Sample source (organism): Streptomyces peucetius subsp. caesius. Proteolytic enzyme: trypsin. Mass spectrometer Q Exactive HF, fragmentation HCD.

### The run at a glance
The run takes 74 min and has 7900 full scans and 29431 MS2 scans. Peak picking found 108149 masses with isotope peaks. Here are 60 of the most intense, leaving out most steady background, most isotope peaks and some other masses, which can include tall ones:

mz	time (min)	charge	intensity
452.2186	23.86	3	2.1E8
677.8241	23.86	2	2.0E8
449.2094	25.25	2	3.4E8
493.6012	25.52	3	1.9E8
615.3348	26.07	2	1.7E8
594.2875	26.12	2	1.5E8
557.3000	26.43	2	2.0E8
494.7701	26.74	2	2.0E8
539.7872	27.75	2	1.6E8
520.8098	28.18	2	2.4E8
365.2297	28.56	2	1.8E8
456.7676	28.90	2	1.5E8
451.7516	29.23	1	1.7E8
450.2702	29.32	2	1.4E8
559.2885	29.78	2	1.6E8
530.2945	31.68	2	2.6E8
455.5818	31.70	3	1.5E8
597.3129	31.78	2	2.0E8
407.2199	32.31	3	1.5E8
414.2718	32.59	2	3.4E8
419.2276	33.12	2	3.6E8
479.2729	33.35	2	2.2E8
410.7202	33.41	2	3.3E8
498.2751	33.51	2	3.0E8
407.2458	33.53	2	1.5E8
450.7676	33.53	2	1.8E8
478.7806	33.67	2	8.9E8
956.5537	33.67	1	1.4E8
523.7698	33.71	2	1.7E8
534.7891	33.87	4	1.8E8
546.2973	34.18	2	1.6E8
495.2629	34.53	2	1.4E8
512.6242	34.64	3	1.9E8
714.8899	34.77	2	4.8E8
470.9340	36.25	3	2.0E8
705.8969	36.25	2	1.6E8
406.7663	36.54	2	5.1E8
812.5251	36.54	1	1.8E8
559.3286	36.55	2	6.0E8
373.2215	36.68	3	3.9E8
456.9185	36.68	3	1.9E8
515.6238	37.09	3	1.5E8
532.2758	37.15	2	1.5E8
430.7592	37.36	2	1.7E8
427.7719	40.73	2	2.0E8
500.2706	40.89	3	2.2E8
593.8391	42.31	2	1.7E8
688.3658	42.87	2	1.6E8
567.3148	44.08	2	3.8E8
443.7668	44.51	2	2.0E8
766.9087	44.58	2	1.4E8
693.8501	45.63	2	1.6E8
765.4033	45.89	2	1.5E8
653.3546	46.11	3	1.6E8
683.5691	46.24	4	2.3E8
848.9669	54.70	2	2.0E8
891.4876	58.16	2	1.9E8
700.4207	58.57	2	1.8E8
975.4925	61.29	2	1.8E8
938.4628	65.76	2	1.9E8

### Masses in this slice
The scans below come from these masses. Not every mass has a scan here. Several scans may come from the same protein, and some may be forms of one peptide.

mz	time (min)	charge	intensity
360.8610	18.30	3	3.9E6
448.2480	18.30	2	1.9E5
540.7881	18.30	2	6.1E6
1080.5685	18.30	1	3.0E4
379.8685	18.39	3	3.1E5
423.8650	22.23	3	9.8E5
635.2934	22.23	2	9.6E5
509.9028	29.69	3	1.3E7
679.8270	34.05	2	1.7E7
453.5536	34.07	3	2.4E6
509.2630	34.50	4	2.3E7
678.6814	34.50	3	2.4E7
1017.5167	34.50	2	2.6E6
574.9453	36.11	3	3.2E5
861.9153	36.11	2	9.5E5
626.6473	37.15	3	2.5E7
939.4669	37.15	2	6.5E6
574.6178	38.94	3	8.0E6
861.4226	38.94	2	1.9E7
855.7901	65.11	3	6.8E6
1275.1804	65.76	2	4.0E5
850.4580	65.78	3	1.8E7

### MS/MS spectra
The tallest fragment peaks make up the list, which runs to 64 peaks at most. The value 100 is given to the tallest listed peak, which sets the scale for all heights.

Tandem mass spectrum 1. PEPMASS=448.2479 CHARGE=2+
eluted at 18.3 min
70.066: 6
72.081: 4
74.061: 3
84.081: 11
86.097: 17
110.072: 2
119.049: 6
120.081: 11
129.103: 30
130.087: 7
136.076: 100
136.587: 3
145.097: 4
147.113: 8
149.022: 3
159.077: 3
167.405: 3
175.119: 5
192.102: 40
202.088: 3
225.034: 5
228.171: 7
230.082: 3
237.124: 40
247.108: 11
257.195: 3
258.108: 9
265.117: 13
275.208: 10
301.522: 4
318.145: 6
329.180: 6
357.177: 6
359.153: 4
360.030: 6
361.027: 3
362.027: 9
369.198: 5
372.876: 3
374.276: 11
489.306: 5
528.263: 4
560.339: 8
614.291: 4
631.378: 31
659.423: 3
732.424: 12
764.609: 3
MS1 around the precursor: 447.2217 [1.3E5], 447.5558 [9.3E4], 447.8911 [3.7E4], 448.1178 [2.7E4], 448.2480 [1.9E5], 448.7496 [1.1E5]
Peptide call: YTAADVKK, probability 99%
What each peak is: imm. V (72.08); imm. T (74.06); imm. K-NH3 (84.08); y1-H2O (129.10); y1-NH3 (130.09); imm. Y (136.08); y1 (147.11); int VK (228.17); a2 (237.12); b2-H2O (247.11); y2-H2O (257.20); int AAD (258.11); b2 (265.12); y2 (275.21); b3-H2O (318.15); int AADV (357.18); int TAAD (359.15); y3 (374.28); y4 (489.31); y5 (560.34); y6 (631.38); y7 (732.42)

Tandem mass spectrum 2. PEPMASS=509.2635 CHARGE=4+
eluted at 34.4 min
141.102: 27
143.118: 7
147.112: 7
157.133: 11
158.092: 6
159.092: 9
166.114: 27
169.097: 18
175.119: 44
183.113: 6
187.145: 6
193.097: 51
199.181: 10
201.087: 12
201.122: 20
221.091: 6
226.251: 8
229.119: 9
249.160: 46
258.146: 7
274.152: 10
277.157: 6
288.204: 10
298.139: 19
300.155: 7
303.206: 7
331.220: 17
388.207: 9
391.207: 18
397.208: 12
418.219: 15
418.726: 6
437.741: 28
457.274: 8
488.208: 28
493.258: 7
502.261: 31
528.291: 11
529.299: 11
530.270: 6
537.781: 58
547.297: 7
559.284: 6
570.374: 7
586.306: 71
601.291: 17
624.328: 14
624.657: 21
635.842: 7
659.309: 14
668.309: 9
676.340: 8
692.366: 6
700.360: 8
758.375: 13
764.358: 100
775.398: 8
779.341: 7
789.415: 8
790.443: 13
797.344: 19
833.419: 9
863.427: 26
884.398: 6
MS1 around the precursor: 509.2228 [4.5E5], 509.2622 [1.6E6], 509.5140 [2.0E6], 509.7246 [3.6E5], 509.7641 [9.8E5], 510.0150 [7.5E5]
Peptide call: YLSREDVPAEVVESERR, probability 99%
What each peak is: int PA-CO (141.10); y1-NH3 (158.09); y2²⁺ (166.11); int PA (169.10); y1 (175.12); int LS-H2O (183.11); int AE (201.09); int LS (201.12); int EV (229.12); a2 (249.16); y4²⁺ (274.15); b2 (277.16); int PAE (298.14); int AEV (300.16); y2 (331.22); y6²⁺ (388.21); y10³⁺ (391.21); int VPAE (397.21); y7²⁺ (437.74); int SRED (488.21); y8-H2O²⁺ (493.26); y8²⁺ (502.26); y4-NH3 (530.27); y9²⁺ (537.78); y4 (547.30); y10²⁺ (586.31); y16³⁺ (624.33); y16³⁺ M+1 (624.66); y11²⁺ (635.84); y5-NH3 (659.31); y5 (676.34); y6-NH3 (758.38); b6 (764.36); b7 (863.43)

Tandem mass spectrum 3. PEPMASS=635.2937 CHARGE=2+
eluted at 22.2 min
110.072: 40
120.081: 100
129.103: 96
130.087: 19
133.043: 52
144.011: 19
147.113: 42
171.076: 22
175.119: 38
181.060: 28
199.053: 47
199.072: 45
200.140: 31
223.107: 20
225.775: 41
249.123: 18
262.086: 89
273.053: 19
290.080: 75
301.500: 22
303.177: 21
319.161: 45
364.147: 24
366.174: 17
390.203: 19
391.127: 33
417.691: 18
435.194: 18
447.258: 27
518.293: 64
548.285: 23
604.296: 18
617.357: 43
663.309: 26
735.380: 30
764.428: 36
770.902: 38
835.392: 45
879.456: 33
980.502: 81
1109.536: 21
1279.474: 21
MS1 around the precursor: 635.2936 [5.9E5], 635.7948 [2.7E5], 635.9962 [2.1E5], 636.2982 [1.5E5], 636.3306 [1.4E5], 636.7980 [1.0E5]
Peptide call: C(cam)ETDFVAKGDK, probability 99%
What each peak is: imm. F (120.08); y1-H2O (129.10); y1-NH3 (130.09); a1 (133.04); y1 (147.11); int AK (200.14); a2 (262.09); b2 (290.08); y3 (319.16); int TDF (364.15); b3 (391.13); y4 (447.26); y5 (518.29); y6 (617.36); y7 (764.43); y8 (879.46); y9 (980.50)

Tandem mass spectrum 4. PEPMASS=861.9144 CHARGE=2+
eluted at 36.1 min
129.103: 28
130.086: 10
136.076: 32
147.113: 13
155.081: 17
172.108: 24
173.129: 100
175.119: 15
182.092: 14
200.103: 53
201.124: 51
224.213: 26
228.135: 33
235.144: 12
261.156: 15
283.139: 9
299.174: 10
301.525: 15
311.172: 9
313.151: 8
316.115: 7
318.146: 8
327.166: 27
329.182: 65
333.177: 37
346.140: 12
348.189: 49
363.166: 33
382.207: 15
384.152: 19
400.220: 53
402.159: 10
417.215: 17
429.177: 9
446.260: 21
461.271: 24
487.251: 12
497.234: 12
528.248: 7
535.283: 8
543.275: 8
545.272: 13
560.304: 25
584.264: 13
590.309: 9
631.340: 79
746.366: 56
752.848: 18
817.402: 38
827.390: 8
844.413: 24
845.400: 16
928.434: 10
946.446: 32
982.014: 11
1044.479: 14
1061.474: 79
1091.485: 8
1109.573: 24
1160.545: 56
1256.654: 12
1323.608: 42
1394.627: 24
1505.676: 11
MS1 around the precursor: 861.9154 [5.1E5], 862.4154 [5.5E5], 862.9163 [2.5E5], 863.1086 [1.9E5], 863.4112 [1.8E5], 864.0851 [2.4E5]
Peptide call: TVQAYVDEAN(deam)ANLGEK, probability 99%
What each peak is: y1-H2O (129.10); y1-NH3 (130.09); imm. Y (136.08); y1 (147.11); int QA-CO (172.11); a2 (173.13); int QA (200.10); b2 (201.12); int VQ (228.14); int VQA (299.17); b3-H2O (311.17); int DEA (316.12); b3 (329.18); y3 (333.18); int QAY (363.17); b4-H2O (382.21); b4 (400.22); y4 (446.26); y5-NH3 (543.28); b5-H2O (545.27); y5 (560.30); y6 (631.34); y7 (746.37); y14-H2O²⁺ (752.85); y8 (817.40); y9-H2O (928.43); y9 (946.45); y10 (1061.47); y11 (1160.55); y12 (1323.61); y14-NH3 (1505.68)

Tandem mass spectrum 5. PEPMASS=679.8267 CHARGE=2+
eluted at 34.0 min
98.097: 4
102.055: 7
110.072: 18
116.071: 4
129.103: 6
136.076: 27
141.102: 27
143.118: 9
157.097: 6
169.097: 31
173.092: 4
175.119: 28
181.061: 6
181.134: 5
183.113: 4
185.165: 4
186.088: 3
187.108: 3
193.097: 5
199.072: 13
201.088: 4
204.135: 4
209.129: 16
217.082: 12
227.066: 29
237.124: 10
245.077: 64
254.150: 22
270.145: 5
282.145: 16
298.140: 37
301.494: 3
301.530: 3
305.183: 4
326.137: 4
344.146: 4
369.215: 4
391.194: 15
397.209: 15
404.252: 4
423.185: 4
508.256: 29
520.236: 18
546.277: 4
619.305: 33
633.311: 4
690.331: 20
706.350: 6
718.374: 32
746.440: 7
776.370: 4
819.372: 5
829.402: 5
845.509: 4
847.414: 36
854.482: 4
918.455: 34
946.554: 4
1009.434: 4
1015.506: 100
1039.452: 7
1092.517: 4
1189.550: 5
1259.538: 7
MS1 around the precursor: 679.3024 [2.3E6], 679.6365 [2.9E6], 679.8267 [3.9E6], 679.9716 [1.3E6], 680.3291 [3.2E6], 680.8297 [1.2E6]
Peptide call: EDVPAEVVESER, probability 99%
What each peak is: a1 (102.06); int PA-CO (141.10); int PA (169.10); int AE-CO (173.09); y1 (175.12); int AE (201.09); a2 (217.08); b2-H2O (227.07); b2 (245.08); int PAE (298.14); b3-H2O (326.14); b3 (344.15); y3 (391.19); int VPAE (397.21); b4-H2O (423.19); y9²⁺ (508.26); y4 (520.24); y5 (619.31); y6 (718.37); y7-H2O (829.40); y7 (847.41); y8 (918.46); y9 (1015.51)

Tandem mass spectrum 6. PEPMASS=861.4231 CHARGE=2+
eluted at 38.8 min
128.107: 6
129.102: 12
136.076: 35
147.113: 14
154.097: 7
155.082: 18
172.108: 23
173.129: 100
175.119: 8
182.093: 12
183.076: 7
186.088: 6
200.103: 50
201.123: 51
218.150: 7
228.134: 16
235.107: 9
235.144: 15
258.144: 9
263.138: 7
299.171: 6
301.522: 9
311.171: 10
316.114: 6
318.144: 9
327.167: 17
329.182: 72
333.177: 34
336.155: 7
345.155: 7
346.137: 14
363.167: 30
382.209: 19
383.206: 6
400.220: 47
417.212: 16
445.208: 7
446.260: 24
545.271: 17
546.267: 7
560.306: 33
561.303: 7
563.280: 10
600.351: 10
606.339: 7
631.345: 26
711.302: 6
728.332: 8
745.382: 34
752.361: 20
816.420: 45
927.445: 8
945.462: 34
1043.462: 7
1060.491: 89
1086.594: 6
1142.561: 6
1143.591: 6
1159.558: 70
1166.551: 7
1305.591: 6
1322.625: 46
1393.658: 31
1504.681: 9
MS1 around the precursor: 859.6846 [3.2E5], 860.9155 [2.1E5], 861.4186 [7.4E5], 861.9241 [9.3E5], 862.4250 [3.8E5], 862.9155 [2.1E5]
Against scan 4, this peptide measures about 0.98 Da lighter. Shared peaks include scan 4's b2, b3, b4, y1, y3, y4, y5 and y6. Shifted by that mass: scan 4's y7 to 745.38, y8 to 816.42, y9 to 945.46, y10 to 1060.49, y11 to 1159.56.
Peptide call: TVQAYVDEANANLGEK, probability 99%
What each peak is: y1-H2O (129.10); imm. Y (136.08); y1 (147.11); int QA-CO (172.11); a2 (173.13); int AN (186.09); int QA (200.10); b2 (201.12); int VQ (228.13); int AY (235.11); int YV-CO (235.14); y2-H2O (258.14); int YV (263.14); int VQA (299.17); b3-H2O (311.17); int DEA (316.11); b3 (329.18); y3 (333.18); int QAY (363.17); b4-H2O (382.21); b4 (400.22); y4 (446.26); b5-H2O (545.27); y5 (560.31); b5 (563.28); y6 (631.35); y7 (745.38); y14-H2O²⁺ (752.36); y8 (816.42); y9-H2O (927.45); y9 (945.46); y10-NH3 (1043.46); y10 (1060.49); y11 (1159.56); y12-NH3 (1305.59); y12 (1322.63); y13 (1393.66); y14-NH3 (1504.68)

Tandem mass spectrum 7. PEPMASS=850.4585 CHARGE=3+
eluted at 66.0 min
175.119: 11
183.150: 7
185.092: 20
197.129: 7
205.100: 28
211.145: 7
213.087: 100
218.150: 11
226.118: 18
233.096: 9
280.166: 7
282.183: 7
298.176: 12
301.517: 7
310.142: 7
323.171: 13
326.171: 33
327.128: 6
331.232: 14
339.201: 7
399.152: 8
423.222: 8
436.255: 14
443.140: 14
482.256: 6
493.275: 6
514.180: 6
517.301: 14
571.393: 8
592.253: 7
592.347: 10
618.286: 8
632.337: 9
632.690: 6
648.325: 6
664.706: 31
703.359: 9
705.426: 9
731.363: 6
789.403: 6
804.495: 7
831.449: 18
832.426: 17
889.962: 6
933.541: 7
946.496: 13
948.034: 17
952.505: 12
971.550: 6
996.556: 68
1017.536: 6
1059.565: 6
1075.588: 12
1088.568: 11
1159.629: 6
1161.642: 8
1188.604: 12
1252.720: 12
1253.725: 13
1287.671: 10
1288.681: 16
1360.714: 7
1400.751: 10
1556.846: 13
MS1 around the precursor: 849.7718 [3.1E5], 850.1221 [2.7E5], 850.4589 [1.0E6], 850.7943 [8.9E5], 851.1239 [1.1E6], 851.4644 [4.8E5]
Peptide call: TMPDLPPQIGVLVELDKADADLAK, probability 99%
What each peak is: a2 (205.10); y2 (218.15); b2 (233.10); int PPQ (323.17); int PDL (326.17); y3 (331.23); int PQI (339.20); int PDLP (423.22); int LPPQ (436.26); int PPQIG (493.28); y5 (517.30); int PPQIGV (592.35); y6 (632.34); y7 (703.36); y8 (831.45); y9 (946.50); y18²⁺ (948.03); y19²⁺ (996.56); y10 (1059.57); y11 (1188.60); y12 (1287.67); y13 (1400.75); y15 (1556.85)

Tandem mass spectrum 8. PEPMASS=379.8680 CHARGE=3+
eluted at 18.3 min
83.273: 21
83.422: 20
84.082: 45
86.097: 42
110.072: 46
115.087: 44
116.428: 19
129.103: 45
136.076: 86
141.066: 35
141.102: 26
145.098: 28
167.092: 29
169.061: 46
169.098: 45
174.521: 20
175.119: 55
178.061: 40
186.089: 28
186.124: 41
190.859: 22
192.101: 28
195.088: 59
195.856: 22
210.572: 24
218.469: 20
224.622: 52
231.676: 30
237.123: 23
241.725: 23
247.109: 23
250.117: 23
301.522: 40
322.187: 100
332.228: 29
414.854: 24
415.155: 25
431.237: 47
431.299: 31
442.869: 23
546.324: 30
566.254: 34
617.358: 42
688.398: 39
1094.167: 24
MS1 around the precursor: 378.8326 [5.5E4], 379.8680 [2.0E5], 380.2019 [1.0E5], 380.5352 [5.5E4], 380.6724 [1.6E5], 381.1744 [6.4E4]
Peptide call: ANYTAADVK(cam)K, probability 55%; ANYTAADVKK(cam), probability 20%
These differ only in where the modification sits.
What each peak is for the first candidate: imm. K-NH3 (84.08); y1-H2O (129.10); imm. Y (136.08); b2-NH3 (169.06); b2 (186.09); y2 (332.23); y3 (431.30); y4 (546.32); y5 (617.36); y6 (688.40)

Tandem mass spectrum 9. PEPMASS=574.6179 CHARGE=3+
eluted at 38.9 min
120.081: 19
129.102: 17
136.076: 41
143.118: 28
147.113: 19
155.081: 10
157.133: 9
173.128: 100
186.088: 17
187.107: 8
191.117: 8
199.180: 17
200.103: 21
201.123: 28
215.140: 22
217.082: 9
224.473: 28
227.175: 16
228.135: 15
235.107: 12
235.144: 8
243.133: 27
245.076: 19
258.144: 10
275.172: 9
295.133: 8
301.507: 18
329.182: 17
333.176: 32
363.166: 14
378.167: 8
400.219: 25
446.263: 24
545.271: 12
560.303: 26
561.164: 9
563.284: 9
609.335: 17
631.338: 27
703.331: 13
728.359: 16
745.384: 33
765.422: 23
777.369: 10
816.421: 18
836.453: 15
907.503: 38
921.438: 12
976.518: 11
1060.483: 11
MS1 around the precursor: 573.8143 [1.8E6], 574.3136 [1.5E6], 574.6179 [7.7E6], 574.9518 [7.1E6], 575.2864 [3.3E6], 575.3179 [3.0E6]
Same neutral mass as scan 6, at another charge and at about the same time. Shared peaks include that scan's y1, y3, y4, y5, y6, y7, y8 and y10.
Peptide call: TVQAYVDEANANLGEK, probability 99%
What each peak is: y1-H2O (129.10); imm. Y (136.08); y1 (147.11); a2 (173.13); int AN (186.09); int QA (200.10); b2 (201.12); int DE-CO (217.08); int VQ (228.14); int AY (235.11); int DE (245.08); y2-H2O (258.14); b3 (329.18); y3 (333.18); int QAY (363.17); int YVD (378.17); b4 (400.22); y4 (446.26); b5-H2O (545.27); y5 (560.30); b5 (563.28); y6 (631.34); y7-NH3 (728.36); y7 (745.38); y8 (816.42); y10 (1060.48)

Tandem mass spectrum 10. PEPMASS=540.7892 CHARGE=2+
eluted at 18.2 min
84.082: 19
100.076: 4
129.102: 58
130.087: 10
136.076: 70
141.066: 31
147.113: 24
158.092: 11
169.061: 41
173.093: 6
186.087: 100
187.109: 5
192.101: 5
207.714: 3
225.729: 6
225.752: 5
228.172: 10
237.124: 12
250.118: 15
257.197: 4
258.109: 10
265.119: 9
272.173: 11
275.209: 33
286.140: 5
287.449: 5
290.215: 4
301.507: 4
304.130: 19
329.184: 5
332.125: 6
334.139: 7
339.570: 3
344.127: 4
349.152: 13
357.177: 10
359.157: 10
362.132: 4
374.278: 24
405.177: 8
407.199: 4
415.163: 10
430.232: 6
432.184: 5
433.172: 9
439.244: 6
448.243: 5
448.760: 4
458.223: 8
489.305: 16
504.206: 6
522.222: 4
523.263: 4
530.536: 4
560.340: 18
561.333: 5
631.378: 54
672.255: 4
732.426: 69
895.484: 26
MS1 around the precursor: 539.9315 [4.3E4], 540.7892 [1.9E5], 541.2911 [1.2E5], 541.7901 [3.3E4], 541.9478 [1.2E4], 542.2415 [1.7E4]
Relative to scan 1, the neutral mass is about 185.08 Da heavier. The two peak together, so the shorter may have broken off the longer in the ion source. Recurring here: scan 1's y1, y2, y3, y4, y5, y6 and y7.
Peptide call: ANYTAADVKK, probability 99%
What each peak is: imm. K-NH3 (84.08); y1-H2O (129.10); y1-NH3 (130.09); imm. Y (136.08); y1 (147.11); a2 (158.09); b2-NH3 (169.06); int TA (173.09); b2 (186.09); int VK (228.17); int YT-CO (237.12); y2-H2O (257.20); int AAD (258.11); int YT (265.12); y2 (275.21); int ADV (286.14); b3-NH3 (332.13); b3 (349.15); int AADV (357.18); int TAAD (359.16); y3 (374.28); b4-H2O (432.18); b4-NH3 (433.17); y8-H2O²⁺ (439.24); y8²⁺ (448.24); y4 (489.31); b5-NH3 (504.21); y5 (560.34); y6 (631.38); y7 (732.43); y8 (895.48)

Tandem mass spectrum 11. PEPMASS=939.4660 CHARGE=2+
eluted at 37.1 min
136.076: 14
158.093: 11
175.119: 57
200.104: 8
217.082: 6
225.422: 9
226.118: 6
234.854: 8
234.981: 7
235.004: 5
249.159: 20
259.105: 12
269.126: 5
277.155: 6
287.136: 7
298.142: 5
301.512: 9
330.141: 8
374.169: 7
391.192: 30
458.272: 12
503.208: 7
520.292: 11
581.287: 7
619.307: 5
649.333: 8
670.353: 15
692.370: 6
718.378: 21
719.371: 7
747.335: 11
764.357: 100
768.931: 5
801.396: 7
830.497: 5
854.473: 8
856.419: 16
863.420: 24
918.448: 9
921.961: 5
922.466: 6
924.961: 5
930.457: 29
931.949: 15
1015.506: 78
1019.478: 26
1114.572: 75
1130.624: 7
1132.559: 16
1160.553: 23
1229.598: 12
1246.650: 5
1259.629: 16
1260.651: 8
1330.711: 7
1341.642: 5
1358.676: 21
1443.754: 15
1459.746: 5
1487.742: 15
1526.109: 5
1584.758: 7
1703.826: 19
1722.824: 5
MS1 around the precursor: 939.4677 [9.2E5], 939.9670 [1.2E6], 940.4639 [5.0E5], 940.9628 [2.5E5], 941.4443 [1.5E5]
Against scan 2, this peptide measures about 156.11 Da lighter. Shared peaks include that scan's b2, b6, b7 and y1. Moved by the same mass: that scan's y4 to 391.19 (y3 here).
Peptide call: YLSREDVPAEVVESER, probability 99%
What each peak is: imm. Y (136.08); y1-NH3 (158.09); y1 (175.12); int ES (217.08); a2 (249.16); b2 (277.16); y2-NH3 (287.14); int PAE (298.14); y3-NH3 (374.17); y3 (391.19); y4-NH3 (503.21); b4 (520.29); y5 (619.31); b5 (649.33); y6 (718.38); b6-NH3 (747.34); b6 (764.36); y14²⁺ (801.40); b7 (863.42); y8 (918.45); precursor-H2O²⁺ (930.46); y9 (1015.51); y10 (1114.57); a10 (1132.56); b10 (1160.55); y11 (1229.60); b11 (1259.63); b12-NH3 (1341.64); b12 (1358.68); a13 (1459.75); b13 (1487.74); y14-NH3 (1584.76); b15 (1703.83)

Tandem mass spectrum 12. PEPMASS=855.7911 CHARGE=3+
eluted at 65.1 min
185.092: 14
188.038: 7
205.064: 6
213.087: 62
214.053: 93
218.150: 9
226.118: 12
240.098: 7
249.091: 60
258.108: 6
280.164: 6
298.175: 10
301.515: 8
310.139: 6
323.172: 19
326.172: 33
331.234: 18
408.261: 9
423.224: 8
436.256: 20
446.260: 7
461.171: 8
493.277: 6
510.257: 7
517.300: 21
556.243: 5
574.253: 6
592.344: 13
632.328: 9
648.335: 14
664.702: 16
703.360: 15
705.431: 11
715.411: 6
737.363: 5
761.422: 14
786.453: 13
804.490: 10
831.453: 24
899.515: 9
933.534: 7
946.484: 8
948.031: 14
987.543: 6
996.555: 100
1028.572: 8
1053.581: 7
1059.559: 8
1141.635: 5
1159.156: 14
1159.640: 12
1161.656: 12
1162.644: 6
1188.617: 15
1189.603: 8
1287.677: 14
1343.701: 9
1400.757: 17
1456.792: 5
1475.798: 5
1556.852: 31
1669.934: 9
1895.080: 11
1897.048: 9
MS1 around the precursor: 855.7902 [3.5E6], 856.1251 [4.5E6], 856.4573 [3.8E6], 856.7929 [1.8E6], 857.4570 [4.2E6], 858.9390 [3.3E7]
Compared with scan 7, the neutral mass is about 16.00 Da heavier. Shared peaks include that scan's y9, y10, y11, y12, y13, y15, y18²⁺ and y19²⁺. Moved by the same mass: scan 7's b2 to 249.09.
Peptide call: TM(ox)PDLPPQIGVLVELDKADADLAK, probability 99%
What each peak is: b2-CH4SO (185.09); int PD (213.09); y2 (218.15); int PQ (226.12); b2 (249.09); int ADA (258.11); int PPQ (323.17); int PDL (326.17); y3 (331.23); int PDLP (423.22); int LPPQ (436.26); y4 (446.26); b4 (461.17); int PPQIG (493.28); b5-CH4SO (510.26); y5 (517.30); b5-H2O (556.24); b5 (574.25); int PPQIGV (592.34); y6 (632.33); int PDLPPQ (648.34); y7 (703.36); y8 (831.45); y17²⁺ (899.52); y9 (946.48); y18²⁺ (948.03); y19-H2O²⁺ (987.54); y19²⁺ (996.56); y10 (1059.56); y22²⁺ (1159.16); y11 (1188.62); y12 (1287.68); y13 (1400.76); y15 (1556.85); y16 (1669.93); y18 (1895.08)

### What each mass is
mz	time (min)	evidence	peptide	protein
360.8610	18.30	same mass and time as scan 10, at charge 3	ANYTAADVKK	tsf
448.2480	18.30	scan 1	YTAADVKK	tsf
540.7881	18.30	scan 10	ANYTAADVKK	tsf
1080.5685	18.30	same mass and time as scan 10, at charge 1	ANYTAADVKK	tsf
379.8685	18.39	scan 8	ANYTAADVK(cam)K (uncertain)	tsf, if the peptide is right
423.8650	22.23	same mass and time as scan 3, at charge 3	C(cam)ETDFVAKGDK	tsf
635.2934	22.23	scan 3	C(cam)ETDFVAKGDK	tsf
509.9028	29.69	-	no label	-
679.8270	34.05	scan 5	EDVPAEVVESER	tsf
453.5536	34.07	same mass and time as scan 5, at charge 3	EDVPAEVVESER	tsf
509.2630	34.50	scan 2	YLSREDVPAEVVESERR	tsf
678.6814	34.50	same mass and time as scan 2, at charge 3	YLSREDVPAEVVESERR	tsf
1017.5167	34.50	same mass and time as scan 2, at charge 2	YLSREDVPAEVVESERR	tsf
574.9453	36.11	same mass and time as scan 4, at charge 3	TVQAYVDEAN(deam)ANLGEK	tsf
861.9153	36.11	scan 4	TVQAYVDEAN(deam)ANLGEK	tsf
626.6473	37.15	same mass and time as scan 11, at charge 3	YLSREDVPAEVVESER	tsf
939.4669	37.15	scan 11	YLSREDVPAEVVESER	tsf
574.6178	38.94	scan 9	TVQAYVDEANANLGEK	tsf
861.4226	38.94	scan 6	TVQAYVDEANANLGEK	tsf
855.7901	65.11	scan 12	TM(ox)PDLPPQIGVLVELDKADADLAK	tsf
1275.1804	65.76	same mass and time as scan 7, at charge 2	TMPDLPPQIGVLVELDKADADLAK	tsf
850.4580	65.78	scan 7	TMPDLPPQIGVLVELDKADADLAK	tsf

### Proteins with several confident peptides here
- Scans 1, 2, 3, 4, 5, 6, 7, 9, 10, 11 and 12: 8 peptides of Elongation factor Ts (tsf, A0ABY6ICE8). These scans cover residues 2-11, 80-90, 123-138, 159-182 and 195-211 of its 278 residues. Scan 8 may belong here too.